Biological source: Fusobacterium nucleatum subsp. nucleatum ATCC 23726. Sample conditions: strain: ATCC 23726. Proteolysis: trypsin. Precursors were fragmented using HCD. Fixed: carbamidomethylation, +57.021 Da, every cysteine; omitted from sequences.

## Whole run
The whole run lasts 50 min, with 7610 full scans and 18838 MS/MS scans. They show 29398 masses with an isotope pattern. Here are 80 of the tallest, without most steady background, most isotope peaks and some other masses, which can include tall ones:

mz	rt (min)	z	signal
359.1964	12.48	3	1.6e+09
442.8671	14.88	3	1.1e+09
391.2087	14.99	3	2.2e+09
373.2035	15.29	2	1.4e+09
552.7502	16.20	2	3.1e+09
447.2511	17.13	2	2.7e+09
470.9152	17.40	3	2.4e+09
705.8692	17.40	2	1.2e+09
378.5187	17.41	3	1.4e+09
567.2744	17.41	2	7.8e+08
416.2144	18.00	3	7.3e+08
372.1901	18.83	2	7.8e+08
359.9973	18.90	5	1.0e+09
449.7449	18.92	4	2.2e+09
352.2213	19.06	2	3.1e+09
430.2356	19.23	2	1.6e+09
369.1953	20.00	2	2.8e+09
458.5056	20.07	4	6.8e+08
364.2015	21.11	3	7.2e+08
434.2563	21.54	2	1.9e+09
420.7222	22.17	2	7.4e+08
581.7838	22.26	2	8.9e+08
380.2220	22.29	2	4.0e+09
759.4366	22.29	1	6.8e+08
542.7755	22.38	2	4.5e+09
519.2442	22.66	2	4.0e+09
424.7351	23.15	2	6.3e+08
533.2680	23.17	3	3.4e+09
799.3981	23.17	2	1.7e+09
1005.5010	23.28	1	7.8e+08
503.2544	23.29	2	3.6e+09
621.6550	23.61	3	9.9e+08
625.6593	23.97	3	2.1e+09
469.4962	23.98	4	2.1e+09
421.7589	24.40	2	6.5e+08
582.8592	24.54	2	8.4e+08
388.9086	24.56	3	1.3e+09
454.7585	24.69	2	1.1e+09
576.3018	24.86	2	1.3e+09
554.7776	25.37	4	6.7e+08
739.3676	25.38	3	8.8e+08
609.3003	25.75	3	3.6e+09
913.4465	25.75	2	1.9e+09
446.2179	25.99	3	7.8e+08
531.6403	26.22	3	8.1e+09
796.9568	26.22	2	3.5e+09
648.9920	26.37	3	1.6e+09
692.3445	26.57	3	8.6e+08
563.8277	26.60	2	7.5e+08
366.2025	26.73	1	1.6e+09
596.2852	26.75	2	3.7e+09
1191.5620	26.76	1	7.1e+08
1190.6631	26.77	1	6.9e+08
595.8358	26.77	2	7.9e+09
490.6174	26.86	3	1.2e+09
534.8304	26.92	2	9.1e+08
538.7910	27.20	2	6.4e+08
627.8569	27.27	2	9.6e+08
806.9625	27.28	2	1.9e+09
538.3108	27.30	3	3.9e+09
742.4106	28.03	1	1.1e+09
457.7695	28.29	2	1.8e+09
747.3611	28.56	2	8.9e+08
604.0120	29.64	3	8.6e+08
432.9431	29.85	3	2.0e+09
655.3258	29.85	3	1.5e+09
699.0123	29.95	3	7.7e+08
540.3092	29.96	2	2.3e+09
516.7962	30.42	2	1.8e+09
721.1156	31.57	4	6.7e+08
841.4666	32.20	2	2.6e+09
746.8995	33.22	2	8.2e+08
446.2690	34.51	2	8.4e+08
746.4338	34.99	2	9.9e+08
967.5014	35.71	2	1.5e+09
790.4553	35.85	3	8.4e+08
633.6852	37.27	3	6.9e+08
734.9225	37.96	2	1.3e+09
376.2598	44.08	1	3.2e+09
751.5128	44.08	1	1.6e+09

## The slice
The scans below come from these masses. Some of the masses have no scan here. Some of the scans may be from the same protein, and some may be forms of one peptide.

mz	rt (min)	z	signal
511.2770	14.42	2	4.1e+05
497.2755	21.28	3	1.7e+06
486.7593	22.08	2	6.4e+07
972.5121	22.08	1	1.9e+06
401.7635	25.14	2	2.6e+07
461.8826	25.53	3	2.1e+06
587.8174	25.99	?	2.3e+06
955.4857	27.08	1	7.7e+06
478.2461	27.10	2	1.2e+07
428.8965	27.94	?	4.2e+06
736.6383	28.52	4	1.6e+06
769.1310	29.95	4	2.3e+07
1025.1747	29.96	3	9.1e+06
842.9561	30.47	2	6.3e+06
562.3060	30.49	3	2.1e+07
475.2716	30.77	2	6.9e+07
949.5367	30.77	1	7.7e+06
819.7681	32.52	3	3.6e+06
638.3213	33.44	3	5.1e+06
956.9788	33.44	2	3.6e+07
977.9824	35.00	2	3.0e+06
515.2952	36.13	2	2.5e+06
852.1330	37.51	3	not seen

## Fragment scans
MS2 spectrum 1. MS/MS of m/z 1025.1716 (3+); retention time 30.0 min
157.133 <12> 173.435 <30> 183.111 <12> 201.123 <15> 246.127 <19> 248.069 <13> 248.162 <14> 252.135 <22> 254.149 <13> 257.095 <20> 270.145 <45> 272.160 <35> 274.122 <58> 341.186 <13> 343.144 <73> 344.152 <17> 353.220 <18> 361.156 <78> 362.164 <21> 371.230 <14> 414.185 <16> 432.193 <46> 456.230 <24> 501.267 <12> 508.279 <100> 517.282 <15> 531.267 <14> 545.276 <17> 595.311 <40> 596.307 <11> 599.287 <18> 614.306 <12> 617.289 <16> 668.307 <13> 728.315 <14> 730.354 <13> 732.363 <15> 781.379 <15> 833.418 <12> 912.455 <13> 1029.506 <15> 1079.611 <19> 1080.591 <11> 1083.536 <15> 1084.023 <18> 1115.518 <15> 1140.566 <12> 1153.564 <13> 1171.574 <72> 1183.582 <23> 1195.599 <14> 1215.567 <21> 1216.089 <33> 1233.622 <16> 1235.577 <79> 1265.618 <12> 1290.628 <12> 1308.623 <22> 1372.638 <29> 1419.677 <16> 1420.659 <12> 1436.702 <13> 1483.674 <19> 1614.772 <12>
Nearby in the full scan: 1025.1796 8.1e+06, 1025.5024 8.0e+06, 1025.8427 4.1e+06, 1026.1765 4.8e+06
Top candidate: LCSLAVSLGDTETLIQHPASM(+15.99)THSPYTK
Confidence: probable
Explained peaks: 183.111 -> int(SL-H2O), 201.123 -> int(SL), 246.127 -> a2, 248.069 -> int(CS), 248.162 -> y2, 254.149 -> int(SLA-H2O), 272.160 -> int(SLA), 274.122 -> b2, 343.144 -> b3-H2O, 361.156 -> b3, 371.230 -> int(SLAV), 432.193 -> int(CSLA), 456.230 -> b4-H2O, 508.279 -> y4, 517.282 -> a5, 545.276 -> b5, 595.311 -> y5, 732.363 -> y6, 833.418 -> y7, 1029.506 -> y18 2+, 1083.536 -> y20-CH4SO 2+, 1115.518 -> y20 2+, 1171.574 -> b22 2+, 1235.577 -> y11, 1372.638 -> y12, 1436.702 -> y13-CH4SO, 1483.674 -> y13-NH3

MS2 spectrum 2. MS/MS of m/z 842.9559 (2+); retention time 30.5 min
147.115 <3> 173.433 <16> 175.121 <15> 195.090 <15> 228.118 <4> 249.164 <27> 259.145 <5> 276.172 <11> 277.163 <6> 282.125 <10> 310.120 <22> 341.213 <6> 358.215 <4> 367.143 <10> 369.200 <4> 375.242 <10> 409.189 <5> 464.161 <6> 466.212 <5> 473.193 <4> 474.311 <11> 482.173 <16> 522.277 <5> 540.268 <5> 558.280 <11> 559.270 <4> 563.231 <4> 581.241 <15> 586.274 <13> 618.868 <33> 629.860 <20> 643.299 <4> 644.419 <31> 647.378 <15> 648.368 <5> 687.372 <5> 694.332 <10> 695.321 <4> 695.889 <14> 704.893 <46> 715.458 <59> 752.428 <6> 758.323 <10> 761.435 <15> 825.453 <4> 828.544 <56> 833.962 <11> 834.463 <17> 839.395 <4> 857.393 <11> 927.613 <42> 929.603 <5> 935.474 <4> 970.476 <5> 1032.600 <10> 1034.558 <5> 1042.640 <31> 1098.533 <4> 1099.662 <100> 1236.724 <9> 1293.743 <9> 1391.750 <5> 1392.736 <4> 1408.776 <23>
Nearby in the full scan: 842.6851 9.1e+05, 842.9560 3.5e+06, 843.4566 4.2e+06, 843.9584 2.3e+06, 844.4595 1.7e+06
Top candidate: YLN(+0.98)GHGDVIAGLVVTR
Confidence: confident
Explained peaks: 175.121 -> y1, 195.090 -> int(GH), 249.164 -> a2, 259.145 -> b2-H2O, 276.172 -> y2, 277.163 -> b2, 310.120 -> int(N(+0.98)GH), 358.215 -> y3-NH3, 367.143 -> int(N(+0.98)GHG), 375.242 -> y3, 409.189 -> int(HGDV), 474.311 -> y4, 558.280 -> a5, 586.274 -> b5, 618.868 -> y12 2+, 643.299 -> b6, 644.419 -> y6, 647.378 -> y13 2+, 695.889 -> y14-H2O 2+, 704.893 -> y14 2+, 715.458 -> y7, 752.428 -> y15-H2O 2+, 758.323 -> b7, 761.435 -> y15 2+, 828.544 -> y8, 833.962 -> parent-H2O 2+, 834.463 -> parent-NH3 2+, 857.393 -> b8, 927.613 -> y9, 970.476 -> b9, 1042.640 -> y10, 1098.533 -> b11, 1099.662 -> y11, 1236.724 -> y12, 1293.743 -> y13, 1391.750 -> b14-H2O, 1392.736 -> b14-NH3, 1408.776 -> y14

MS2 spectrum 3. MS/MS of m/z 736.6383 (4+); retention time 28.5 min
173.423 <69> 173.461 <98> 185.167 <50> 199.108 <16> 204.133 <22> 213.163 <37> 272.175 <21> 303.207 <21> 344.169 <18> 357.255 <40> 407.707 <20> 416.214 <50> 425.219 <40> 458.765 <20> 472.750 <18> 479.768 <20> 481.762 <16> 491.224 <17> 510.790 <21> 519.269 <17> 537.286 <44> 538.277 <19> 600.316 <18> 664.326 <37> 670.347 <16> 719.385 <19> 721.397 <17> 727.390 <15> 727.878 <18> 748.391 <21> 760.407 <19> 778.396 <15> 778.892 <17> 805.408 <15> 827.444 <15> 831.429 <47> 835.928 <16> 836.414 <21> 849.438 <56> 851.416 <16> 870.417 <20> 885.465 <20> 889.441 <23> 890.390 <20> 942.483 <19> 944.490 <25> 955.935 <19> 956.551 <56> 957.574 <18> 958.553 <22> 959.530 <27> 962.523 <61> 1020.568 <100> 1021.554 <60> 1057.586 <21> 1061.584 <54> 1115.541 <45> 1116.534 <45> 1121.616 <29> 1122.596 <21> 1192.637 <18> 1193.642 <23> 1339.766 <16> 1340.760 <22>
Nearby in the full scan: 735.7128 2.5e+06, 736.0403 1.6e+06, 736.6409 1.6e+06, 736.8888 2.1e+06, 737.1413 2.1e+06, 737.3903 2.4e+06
Top candidate: IAHTNPNTLVIVDN(+0.98)TFATPYM(+15.99)QKPLK
Confidence: probable
Explained peaks: 357.255 -> y3, 416.214 -> b8-H2O 2+, 425.219 -> b8 2+, 472.750 -> b9-H2O 2+, 481.762 -> b9 2+, 510.790 -> y8 2+, 519.269 -> y13 3+, 537.286 -> b5, 670.347 -> y11 2+, 748.391 -> b7, 778.396 -> y13 2+, 778.892 -> y13 2+ isotope, 831.429 -> b8-H2O, 835.928 -> y14 2+, 849.438 -> b8, 885.465 -> y15 2+, 944.490 -> b9-H2O, 962.523 -> b9, 1020.568 -> y8, 1061.584 -> b10, 1121.616 -> y9, 1192.637 -> y10, 1193.642 -> y10 isotope

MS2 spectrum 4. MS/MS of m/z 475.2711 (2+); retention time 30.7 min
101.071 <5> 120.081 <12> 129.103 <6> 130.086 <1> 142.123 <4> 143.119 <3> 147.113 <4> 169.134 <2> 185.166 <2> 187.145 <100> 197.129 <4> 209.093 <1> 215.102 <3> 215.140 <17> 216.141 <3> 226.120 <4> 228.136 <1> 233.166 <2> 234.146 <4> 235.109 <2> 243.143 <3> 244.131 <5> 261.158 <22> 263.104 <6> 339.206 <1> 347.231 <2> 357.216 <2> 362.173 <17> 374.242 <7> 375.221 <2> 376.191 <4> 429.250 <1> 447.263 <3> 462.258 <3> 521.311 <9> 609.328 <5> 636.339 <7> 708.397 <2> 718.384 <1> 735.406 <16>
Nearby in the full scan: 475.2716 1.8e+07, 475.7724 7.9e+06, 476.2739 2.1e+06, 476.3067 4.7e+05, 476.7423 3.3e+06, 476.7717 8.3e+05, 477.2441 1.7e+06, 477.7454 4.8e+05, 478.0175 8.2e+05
Top candidate: TIVDFLNK
Confidence: confident
Explained peaks: 120.081 -> immonium F, 129.103 -> y1-H2O, 130.086 -> y1-NH3, 147.113 -> y1, 187.145 -> a2, 197.129 -> b2-H2O, 215.102 -> int(VD), 215.140 -> b2, 216.141 -> b2 isotope, 228.136 -> int(LN), 235.109 -> int(DF-CO), 244.131 -> y2-NH3, 261.158 -> y2, 263.104 -> int(DF), 357.216 -> y3-NH3, 362.173 -> int(VDF), 374.242 -> y3, 376.191 -> int(DFL), 521.311 -> y4, 636.339 -> y5, 718.384 -> y6-NH3, 735.406 -> y6

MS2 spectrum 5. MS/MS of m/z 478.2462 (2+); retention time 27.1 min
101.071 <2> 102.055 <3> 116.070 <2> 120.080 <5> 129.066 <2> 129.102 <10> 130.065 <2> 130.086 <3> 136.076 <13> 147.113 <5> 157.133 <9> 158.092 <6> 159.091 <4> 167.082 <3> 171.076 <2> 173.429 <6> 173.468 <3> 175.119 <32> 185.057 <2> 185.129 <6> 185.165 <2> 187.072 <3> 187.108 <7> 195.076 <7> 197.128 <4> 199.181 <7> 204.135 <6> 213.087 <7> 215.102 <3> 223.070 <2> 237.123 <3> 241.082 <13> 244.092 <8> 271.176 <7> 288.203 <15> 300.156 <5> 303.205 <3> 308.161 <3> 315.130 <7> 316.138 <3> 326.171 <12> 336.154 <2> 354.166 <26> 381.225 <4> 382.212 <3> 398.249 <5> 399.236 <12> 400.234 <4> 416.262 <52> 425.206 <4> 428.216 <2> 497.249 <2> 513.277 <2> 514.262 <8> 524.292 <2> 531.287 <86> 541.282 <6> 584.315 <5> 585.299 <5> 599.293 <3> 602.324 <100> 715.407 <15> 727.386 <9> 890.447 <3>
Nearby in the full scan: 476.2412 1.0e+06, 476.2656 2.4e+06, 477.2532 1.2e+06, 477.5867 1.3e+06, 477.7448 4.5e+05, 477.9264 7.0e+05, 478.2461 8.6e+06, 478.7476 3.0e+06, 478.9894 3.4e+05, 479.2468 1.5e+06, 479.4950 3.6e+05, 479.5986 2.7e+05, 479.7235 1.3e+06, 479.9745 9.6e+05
Top candidate: (-17.03)-QELADQIR
Confidence: confident
Explained peaks: 101.071 -> immonium Q, 102.055 -> immonium E, 157.133 -> int(LA-CO), 158.092 -> y1-NH3, 175.119 -> y1, 185.129 -> int(LA), 187.072 -> int(AD), 213.087 -> a2, 223.070 -> b2-H2O, 241.082 -> b2, 244.092 -> int(DQ), 271.176 -> y2-NH3, 288.203 -> y2, 300.156 -> int(LAD), 315.130 -> int(ADQ), 326.171 -> a3, 336.154 -> b3-H2O, 354.166 -> b3, 398.249 -> y3-H2O, 399.236 -> y3-NH3, 416.262 -> y3, 425.206 -> b4, 428.216 -> int(LADQ), 513.277 -> y4-H2O, 514.262 -> y4-NH3, 531.287 -> y4, 584.315 -> y5-H2O, 585.299 -> y5-NH3, 602.324 -> y5, 715.407 -> y6

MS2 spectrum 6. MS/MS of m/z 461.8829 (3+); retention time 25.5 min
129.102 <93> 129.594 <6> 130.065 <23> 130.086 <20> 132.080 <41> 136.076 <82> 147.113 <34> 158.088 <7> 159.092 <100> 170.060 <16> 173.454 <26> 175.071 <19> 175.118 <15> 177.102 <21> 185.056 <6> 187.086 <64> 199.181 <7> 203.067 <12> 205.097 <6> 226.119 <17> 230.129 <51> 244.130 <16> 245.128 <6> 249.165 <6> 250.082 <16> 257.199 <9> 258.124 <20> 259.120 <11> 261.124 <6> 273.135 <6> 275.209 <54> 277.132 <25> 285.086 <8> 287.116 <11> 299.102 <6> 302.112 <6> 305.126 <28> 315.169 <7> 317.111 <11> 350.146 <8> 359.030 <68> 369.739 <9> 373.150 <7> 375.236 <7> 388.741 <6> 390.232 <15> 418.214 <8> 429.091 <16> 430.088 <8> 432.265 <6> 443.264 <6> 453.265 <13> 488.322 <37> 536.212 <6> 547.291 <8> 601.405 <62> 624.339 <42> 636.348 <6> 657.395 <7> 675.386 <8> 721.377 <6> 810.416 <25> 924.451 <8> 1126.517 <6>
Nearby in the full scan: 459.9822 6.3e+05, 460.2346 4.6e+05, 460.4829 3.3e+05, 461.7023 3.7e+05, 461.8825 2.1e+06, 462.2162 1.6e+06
Top candidate: AWDSNWYADKK
Confidence: confident
Explained peaks: 129.102 -> y1-H2O, 129.594 -> y2-NH3 2+, 130.086 -> y1-NH3, 136.076 -> immonium Y, 147.113 -> y1, 159.092 -> immonium W, 230.129 -> a2, 257.199 -> y2-H2O, 258.124 -> b2, 275.209 -> y2, 299.102 -> int(DSN-H2O), 315.169 -> int(ADK), 317.111 -> int(DSN), 373.150 -> b3, 390.232 -> y3, 443.264 -> y4-H2O, 536.212 -> int(WYAD), 624.339 -> y5, 810.416 -> y6, 924.451 -> y7, 1126.517 -> y9

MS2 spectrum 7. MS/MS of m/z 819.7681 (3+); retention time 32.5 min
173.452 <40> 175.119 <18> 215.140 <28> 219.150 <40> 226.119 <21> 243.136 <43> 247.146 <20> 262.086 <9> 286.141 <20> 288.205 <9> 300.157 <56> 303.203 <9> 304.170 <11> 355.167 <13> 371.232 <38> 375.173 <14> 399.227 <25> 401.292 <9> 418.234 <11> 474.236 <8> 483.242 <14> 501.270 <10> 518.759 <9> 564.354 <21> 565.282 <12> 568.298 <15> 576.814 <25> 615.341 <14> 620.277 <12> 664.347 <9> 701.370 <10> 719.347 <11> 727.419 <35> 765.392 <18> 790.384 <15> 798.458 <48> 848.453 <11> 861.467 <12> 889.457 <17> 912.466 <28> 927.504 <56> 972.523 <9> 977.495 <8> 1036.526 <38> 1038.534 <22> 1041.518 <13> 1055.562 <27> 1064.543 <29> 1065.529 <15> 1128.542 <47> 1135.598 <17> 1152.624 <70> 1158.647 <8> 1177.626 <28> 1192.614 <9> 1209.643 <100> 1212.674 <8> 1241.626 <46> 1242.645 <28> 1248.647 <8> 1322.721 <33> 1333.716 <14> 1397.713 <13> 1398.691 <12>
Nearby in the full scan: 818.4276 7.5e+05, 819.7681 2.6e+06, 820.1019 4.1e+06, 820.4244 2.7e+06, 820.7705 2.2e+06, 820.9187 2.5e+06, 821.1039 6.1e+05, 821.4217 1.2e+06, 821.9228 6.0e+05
Top candidate: FVGLKDM(+15.99)TGAVLGPQEAYYIIR
Confidence: confident
Explained peaks: 175.119 -> y1, 219.150 -> a2, 226.119 -> int(PQ), 247.146 -> b2, 288.205 -> y2, 304.170 -> b3, 355.167 -> int(PQE), 401.292 -> y3, 474.236 -> b9-H2O 2+, 483.242 -> b9 2+, 518.759 -> b10 2+, 564.354 -> y4, 568.298 -> b11 2+, 576.814 -> y9 2+, 727.419 -> y5, 790.384 -> b7-NH3, 798.458 -> y6, 927.504 -> y7, 972.523 -> b10-CH4SO, 1036.526 -> b10, 1038.534 -> y8-NH3, 1055.562 -> y8, 1135.598 -> b11, 1152.624 -> y9, 1192.614 -> y10-NH3, 1209.643 -> y10, 1248.647 -> b12, 1322.721 -> y11
Probable co-eluting peptide: IEGVLSEFTVM(+15.99)DGVK, 2+, precursor 820.42. Ions: 243.136 -> b2, 300.157 -> b3, 303.203 -> y3, 399.227 -> b4, 418.234 -> y4, 765.392 -> y7, 1241.626 -> y11, 1397.713 -> y13

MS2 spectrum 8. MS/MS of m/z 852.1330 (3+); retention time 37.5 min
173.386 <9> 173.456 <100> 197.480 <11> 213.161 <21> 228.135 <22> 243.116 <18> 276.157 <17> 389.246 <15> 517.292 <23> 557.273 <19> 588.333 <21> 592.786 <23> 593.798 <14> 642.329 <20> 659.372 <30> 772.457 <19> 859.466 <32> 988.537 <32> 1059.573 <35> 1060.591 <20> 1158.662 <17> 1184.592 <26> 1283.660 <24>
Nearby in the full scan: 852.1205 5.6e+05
Top candidate: VQEIKDLN(+0.98)GDAVLVAESIAAQIEK
Confidence: probable
Explained peaks: 213.161 -> int(VL), 228.135 -> b2, 276.157 -> y2, 389.246 -> y3, 517.292 -> y4, 557.273 -> b10 2+, 588.333 -> y5, 592.786 -> b11 2+, 642.329 -> b12 2+, 659.372 -> y6, 772.457 -> y7, 988.537 -> y9, 1059.573 -> y10, 1184.592 -> b11, 1283.660 -> b12

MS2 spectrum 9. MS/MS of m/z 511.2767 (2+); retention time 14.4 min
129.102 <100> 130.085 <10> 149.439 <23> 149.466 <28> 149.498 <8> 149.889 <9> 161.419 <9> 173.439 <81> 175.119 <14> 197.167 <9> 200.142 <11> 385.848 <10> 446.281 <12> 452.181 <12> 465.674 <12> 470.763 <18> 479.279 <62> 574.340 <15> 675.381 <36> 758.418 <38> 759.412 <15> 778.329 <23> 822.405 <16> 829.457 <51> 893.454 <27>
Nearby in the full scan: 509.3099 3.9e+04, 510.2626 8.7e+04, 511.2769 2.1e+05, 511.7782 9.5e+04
Top candidate: KAM(+15.99)TQAISR
Confidence: confident
Explained peaks: 175.119 -> y1, 200.142 -> b2, 479.279 -> parent-CH4SO 2+, 574.340 -> y5, 675.381 -> y6, 758.418 -> y7-CH4SO, 822.405 -> y7, 829.457 -> y8-CH4SO, 893.454 -> y8

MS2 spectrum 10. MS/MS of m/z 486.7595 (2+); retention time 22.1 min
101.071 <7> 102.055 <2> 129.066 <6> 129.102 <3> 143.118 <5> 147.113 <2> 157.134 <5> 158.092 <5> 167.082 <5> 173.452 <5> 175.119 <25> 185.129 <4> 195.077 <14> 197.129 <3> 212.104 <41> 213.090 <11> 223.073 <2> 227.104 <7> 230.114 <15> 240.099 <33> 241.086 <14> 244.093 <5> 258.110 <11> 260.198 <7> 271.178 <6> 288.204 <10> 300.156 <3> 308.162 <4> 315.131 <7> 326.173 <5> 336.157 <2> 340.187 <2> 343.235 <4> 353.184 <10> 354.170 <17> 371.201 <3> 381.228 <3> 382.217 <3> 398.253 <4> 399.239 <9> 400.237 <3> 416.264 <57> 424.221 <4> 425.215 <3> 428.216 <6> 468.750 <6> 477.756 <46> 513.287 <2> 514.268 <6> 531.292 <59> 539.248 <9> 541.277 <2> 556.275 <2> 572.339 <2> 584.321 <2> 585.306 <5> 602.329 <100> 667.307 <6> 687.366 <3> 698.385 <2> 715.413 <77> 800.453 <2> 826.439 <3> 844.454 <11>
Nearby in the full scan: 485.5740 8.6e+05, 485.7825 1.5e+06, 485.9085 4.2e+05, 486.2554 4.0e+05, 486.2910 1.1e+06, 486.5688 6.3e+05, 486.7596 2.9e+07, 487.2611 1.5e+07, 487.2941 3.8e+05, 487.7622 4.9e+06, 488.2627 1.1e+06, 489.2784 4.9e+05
Compared with scan 5, this peptide measures about 17.03 Da heavier. Recurring here: that scan's y1, y2, y3, y4, y5 and y6. Shifted by that mass: that scan's b2 to 258.110.
Top candidate: QELADQIR
Confidence: confident
Explained peaks: 101.071 -> a1, 102.055 -> immonium E, 157.134 -> int(LA-CO), 158.092 -> y1-NH3, 175.119 -> y1, 185.129 -> int(LA), 230.114 -> a2, 240.099 -> b2-H2O, 241.086 -> b2-NH3, 244.093 -> int(DQ), 258.110 -> b2, 271.178 -> y2-NH3, 288.204 -> y2, 300.156 -> int(LAD), 315.131 -> int(ADQ), 353.184 -> b3-H2O, 354.170 -> b3-NH3, 398.253 -> y3-H2O, 399.239 -> y3-NH3, 416.264 -> y3, 424.221 -> b4-H2O, 428.216 -> int(LADQ), 477.756 -> parent-H2O 2+, 514.268 -> y4-NH3, 531.292 -> y4, 539.248 -> b5-H2O, 584.321 -> y5-H2O, 585.306 -> y5-NH3, 602.329 -> y5, 667.307 -> b6-H2O, 698.385 -> y6-NH3, 715.413 -> y6, 826.439 -> y7-H2O, 844.454 -> y7

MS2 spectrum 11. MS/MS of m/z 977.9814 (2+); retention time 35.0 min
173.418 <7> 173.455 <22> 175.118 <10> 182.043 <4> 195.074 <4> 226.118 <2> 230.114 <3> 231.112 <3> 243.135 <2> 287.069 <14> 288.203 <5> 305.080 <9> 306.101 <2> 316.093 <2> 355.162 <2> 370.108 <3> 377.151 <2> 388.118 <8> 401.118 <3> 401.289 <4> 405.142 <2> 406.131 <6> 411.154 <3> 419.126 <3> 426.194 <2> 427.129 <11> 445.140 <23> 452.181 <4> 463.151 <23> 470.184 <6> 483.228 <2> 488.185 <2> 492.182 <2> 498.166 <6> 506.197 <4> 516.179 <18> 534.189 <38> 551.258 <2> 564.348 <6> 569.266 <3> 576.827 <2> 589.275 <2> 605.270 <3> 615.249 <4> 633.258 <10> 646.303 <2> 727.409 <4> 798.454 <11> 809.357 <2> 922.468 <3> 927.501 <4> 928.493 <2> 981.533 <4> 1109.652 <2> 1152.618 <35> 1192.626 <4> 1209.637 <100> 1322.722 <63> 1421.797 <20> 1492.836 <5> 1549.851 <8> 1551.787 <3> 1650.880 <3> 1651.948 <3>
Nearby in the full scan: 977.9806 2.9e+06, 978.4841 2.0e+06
Compared with scan 7, the neutral mass is about 502.33 Da lighter. The peaks in common include that scan's y3, y4, y5, y6, y7, y9, y10 and y11. Shifted by that mass: that scan's b10 to 534.189 (b5 here), b11 to 633.258 (b6 here).
Top candidate: (+42.01)-DM(+15.99)TGAVLGPQEAYYIIR
Confidence: probable
Explained peaks: 175.118 -> y1, 226.118 -> int(PQ), 230.114 -> int(TGA), 287.069 -> b2-H2O, 288.203 -> y2, 305.080 -> b2, 355.162 -> int(PQE), 377.151 -> int(M(+15.99)TGA), 388.118 -> b3-H2O, 401.289 -> y3, 406.131 -> b3, 445.140 -> b4-H2O, 463.151 -> b4, 506.197 -> a5, 516.179 -> b5-H2O, 534.189 -> b5, 564.348 -> y4, 615.249 -> b6-H2O, 633.258 -> b6, 727.409 -> y5, 798.454 -> y6, 927.501 -> y7, 1152.618 -> y9, 1209.637 -> y10, 1322.722 -> y11, 1421.797 -> y12, 1492.836 -> y13, 1549.851 -> y14, 1650.880 -> y15

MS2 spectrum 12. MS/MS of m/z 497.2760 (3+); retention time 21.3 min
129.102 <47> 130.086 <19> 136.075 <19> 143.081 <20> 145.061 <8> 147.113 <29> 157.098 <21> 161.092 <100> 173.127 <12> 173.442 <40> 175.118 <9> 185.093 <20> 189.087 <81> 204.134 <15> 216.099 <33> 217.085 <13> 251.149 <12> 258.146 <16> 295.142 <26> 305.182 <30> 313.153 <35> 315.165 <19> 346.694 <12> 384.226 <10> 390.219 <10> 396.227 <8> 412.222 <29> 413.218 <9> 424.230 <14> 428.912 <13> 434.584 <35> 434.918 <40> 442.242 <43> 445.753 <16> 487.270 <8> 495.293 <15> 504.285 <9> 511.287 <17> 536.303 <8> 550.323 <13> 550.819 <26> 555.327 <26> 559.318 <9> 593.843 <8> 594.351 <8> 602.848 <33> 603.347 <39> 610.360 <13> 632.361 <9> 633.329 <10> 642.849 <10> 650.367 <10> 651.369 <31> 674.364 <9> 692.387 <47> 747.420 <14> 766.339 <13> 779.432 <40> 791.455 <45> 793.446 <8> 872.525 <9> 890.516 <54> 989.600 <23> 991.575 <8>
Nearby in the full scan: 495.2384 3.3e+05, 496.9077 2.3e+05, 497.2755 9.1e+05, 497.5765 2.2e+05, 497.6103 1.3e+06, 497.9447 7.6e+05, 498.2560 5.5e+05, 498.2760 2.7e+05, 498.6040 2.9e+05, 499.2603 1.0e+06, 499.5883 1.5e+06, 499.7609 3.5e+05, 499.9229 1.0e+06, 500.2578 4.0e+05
Top candidate: TSPSQVVVHIHTGK
Confidence: confident
Explained peaks: 129.102 -> y1-H2O, 130.086 -> y1-NH3, 147.113 -> y1, 157.098 -> int(SP-CO), 161.092 -> a2, 185.093 -> int(SP), 189.087 -> b2, 204.134 -> y2, 216.099 -> int(SQ), 251.149 -> int(HI), 258.146 -> a3, 295.142 -> int(PSQ-H2O), 305.182 -> y3, 313.153 -> int(PSQ), 315.165 -> int(SQV), 346.694 -> y6 2+, 396.227 -> y7 2+, 412.222 -> int(PSQV), 424.230 -> y4-H2O, 434.584 -> y12 3+, 434.918 -> y12 3+ isotope, 442.242 -> y4, 495.293 -> y9 2+, 511.287 -> int(PSQVV), 550.323 -> y10-H2O 2+, 550.819 -> y10-NH3 2+, 555.327 -> y5, 559.318 -> y10 2+, 593.843 -> y11-H2O 2+, 602.848 -> y11 2+, 603.347 -> y11 2+ isotope, 642.849 -> y12-NH3 2+, 651.369 -> y12 2+, 674.364 -> y6-H2O, 692.387 -> y6, 791.455 -> y7, 872.525 -> y8-H2O, 890.516 -> y8, 989.600 -> y9

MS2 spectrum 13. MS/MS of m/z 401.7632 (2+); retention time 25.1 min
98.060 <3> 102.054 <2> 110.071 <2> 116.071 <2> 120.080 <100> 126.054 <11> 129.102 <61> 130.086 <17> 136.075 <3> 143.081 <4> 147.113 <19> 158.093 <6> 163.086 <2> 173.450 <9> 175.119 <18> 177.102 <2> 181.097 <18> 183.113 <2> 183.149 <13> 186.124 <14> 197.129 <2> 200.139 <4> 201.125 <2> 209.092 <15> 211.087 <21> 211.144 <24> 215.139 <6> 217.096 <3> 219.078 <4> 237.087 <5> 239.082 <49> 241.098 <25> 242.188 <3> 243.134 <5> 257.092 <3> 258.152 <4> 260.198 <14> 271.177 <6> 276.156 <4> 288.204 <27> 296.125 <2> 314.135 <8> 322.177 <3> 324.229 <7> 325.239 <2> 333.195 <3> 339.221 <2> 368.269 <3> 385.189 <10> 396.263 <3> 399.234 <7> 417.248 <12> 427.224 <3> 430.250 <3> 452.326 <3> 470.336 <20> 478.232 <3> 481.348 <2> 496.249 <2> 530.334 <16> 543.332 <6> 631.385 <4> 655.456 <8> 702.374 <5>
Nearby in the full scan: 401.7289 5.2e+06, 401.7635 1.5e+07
Top candidate: no peptide assigned

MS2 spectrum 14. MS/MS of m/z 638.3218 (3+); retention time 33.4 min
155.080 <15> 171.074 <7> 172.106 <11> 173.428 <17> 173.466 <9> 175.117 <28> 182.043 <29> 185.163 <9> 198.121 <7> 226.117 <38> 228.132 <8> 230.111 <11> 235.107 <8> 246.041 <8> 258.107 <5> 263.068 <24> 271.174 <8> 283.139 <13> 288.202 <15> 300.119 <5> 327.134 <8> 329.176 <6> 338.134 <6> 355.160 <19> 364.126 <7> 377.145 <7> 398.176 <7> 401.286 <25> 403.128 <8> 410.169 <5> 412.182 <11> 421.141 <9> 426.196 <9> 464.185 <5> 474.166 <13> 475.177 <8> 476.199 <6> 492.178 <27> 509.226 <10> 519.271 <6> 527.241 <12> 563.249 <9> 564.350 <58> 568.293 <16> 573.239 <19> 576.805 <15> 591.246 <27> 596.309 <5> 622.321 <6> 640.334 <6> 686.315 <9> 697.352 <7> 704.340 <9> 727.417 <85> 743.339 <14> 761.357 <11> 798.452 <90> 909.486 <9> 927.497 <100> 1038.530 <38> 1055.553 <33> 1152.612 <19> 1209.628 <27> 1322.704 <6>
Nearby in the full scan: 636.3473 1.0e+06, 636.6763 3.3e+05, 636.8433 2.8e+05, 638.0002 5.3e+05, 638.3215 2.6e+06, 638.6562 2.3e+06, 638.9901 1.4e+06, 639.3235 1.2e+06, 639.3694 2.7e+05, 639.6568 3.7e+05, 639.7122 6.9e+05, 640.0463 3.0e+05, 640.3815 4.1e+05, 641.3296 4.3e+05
Against scan 11, the neutral mass is about 42.00 Da lighter. The peaks in common include that scan's y3, y4, y5, y6, y7, y9, y10 and y11. Moved by the same mass: that scan's b2 to 263.068, b4 to 421.141, b5 to 492.178, b6 to 591.246.
Top candidate: DM(+15.99)TGAVLGPQEAYYIIR
Confidence: confident
Explained peaks: 175.117 -> y1, 226.117 -> int(PQ), 235.107 -> int(AY), 258.107 -> int(QE), 263.068 -> b2, 271.174 -> y2-NH3, 283.139 -> int(GPQ), 288.202 -> y2, 300.119 -> b3-CH4SO, 327.134 -> int(YY), 355.160 -> int(PQE), 401.286 -> y3, 403.128 -> b4-H2O, 412.182 -> int(GPQE), 421.141 -> b4, 426.196 -> int(PQEA), 464.185 -> a5, 474.166 -> b5-H2O, 492.178 -> b5, 519.271 -> y8-H2O 2+, 563.249 -> a6, 564.350 -> y4, 568.293 -> y9-NH3 2+, 573.239 -> b6-H2O, 576.805 -> y9 2+, 591.246 -> b6, 596.309 -> y10-H2O 2+, 640.334 -> b7-CH4SO, 686.315 -> b7-H2O, 697.352 -> b8-CH4SO, 704.340 -> b7, 727.417 -> y5, 743.339 -> b8-H2O, 761.357 -> b8, 798.452 -> y6, 909.486 -> y7-H2O, 927.497 -> y7, 1038.530 -> y8-NH3, 1055.553 -> y8, 1152.612 -> y9, 1209.628 -> y10, 1322.704 -> y11

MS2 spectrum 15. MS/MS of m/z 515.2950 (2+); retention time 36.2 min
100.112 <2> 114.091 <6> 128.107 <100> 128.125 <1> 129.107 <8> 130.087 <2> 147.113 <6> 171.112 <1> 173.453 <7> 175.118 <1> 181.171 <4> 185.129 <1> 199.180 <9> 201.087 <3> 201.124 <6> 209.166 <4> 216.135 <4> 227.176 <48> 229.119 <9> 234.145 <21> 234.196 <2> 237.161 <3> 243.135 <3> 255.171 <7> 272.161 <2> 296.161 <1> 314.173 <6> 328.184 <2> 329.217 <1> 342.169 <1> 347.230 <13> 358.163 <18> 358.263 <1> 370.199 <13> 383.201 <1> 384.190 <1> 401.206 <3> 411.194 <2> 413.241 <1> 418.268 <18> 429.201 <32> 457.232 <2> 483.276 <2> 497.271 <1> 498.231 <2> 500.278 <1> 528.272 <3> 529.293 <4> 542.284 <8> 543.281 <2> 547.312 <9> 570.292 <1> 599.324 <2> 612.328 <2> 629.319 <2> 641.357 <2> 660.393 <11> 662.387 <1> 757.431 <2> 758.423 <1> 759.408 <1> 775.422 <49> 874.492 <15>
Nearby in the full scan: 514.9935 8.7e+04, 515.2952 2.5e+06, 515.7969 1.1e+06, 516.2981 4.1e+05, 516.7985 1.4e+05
Top candidate: (+42.01)-IVDLEALSK
Confidence: probable
Explained peaks: 128.107 -> a1, 130.087 -> y1-NH3, 147.113 -> y1, 185.129 -> int(AL), 201.087 -> int(EA), 201.124 -> y4-NH3 2+, 216.135 -> y2-H2O, 227.176 -> a2, 229.119 -> int(DL), 234.145 -> y2, 237.161 -> b2-H2O, 243.135 -> int(LE), 255.171 -> b2, 272.161 -> int(ALS), 296.161 -> int(LEA-H2O), 314.173 -> int(LEA), 329.217 -> y3-H2O, 347.230 -> y3, 358.163 -> int(DLE), 370.199 -> b3, 401.206 -> int(EALS), 418.268 -> y4, 429.201 -> int(DLEA), 457.232 -> int(VDLE), 547.312 -> y5, 612.328 -> b5, 660.393 -> y6, 775.422 -> y7, 874.492 -> y8

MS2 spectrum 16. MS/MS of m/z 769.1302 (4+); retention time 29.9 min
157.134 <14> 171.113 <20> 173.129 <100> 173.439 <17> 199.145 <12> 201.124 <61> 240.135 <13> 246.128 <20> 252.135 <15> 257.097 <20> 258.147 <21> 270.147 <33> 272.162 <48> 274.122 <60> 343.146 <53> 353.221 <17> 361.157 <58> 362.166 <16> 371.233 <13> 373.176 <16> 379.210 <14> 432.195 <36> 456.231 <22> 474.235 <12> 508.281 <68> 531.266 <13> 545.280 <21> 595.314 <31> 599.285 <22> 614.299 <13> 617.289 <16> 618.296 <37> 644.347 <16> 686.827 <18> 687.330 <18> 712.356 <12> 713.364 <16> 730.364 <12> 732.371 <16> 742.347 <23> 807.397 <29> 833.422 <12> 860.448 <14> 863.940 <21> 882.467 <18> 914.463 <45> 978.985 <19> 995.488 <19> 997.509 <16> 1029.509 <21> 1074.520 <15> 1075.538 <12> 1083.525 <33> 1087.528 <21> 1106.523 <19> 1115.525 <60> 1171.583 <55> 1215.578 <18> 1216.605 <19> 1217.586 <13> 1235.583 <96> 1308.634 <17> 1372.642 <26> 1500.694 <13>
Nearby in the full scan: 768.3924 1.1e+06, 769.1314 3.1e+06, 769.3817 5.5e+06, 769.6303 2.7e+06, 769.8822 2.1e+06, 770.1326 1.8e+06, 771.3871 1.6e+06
The same neutral mass as scan 1, at another charge and at about the same time. Shared peaks include that scan's y4, y5, y6, y7, y11, y12, y18 2+ and y20 2+.
Top candidate: LCSLAVSLGDTETLIQHPASM(+15.99)THSPYTK
Confidence: confident
Explained peaks: 171.113 -> int(AV), 173.129 -> int(SL-CO), 201.124 -> int(SL), 240.135 -> int(AVS-H2O), 246.128 -> a2, 258.147 -> int(AVS), 272.162 -> int(SLA), 274.122 -> b2, 343.146 -> b3-H2O, 361.157 -> b3, 371.233 -> int(SLAV), 373.176 -> int(SLGD), 379.210 -> int(IQH), 432.195 -> int(CSLA), 456.231 -> b4-H2O, 508.281 -> y4, 545.280 -> b5, 595.314 -> y5, 618.296 -> y11 2+, 644.347 -> b6, 686.827 -> y12 2+, 687.330 -> y12 2+ isotope, 713.364 -> b7-H2O, 732.371 -> y6, 742.347 -> y13-NH3 2+, 807.397 -> y14 2+, 833.422 -> y7, 863.940 -> y15 2+, 882.467 -> y16-CH4SO 2+, 914.463 -> y16 2+, 978.985 -> y17 2+, 997.509 -> y18-CH4SO 2+, 1029.509 -> y18 2+, 1106.523 -> y20-H2O 2+, 1115.525 -> y20 2+, 1171.583 -> b22 2+, 1235.583 -> y11, 1372.642 -> y12, 1500.694 -> y13

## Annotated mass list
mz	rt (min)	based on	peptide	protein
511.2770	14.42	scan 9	KAM(+15.99)TQAISR	rpsC
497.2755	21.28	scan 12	TSPSQVVVHIHTGK	rpsC
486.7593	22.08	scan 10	QELADQIR	FN1419
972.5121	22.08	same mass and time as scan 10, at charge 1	QELADQIR	FN1419
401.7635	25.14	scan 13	unknown	-
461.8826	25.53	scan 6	AWDSNWYADKK	rpsC
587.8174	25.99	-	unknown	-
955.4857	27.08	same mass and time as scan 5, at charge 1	(-17.03)-QELADQIR	FN1419
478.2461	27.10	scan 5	(-17.03)-QELADQIR	FN1419
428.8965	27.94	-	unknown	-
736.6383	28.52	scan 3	IAHTNPNTLVIVDN(+0.98)TFATPYM(+15.99)QKPLK	FN1419
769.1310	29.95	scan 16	LCSLAVSLGDTETLIQHPASM(+15.99)THSPYTK	FN1419
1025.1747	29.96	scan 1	LCSLAVSLGDTETLIQHPASM(+15.99)THSPYTK	FN1419
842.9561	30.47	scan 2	YLN(+0.98)GHGDVIAGLVVTR	FN1419
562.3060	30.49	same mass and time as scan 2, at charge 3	YLN(+0.98)GHGDVIAGLVVTR	FN1419
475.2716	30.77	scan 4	TIVDFLNK	FN1419
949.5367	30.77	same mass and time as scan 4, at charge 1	TIVDFLNK	FN1419
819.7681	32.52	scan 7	FVGLKDM(+15.99)TGAVLGPQEAYYIIR	FN1419
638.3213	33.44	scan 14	DM(+15.99)TGAVLGPQEAYYIIR	FN1419
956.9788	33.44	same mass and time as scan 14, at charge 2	DM(+15.99)TGAVLGPQEAYYIIR	FN1419
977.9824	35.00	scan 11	(+42.01)-DM(+15.99)TGAVLGPQEAYYIIR	FN1419
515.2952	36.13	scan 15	(+42.01)-IVDLEALSK	FN1419
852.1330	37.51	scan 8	VQEIKDLN(+0.98)GDAVLVAESIAAQIEK	rpsC

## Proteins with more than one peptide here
- Scans 1, 2, 3, 4, 5, 7, 10, 11, 14, 15 and 16: 8 peptides of L-methionine gamma-lyase (FN1419, Q8RDT4). These scans cover residues 163-197, 210-255, 273-280 and 332-359 of its 395 residues.
- Scans 6, 8, 9 and 12: 4 peptides of Small ribosomal subunit protein uS3 (rpsC, Q8RIG1). These scans cover residues 17-27, 60-73, 104-127 and 133-141 of its 219 residues.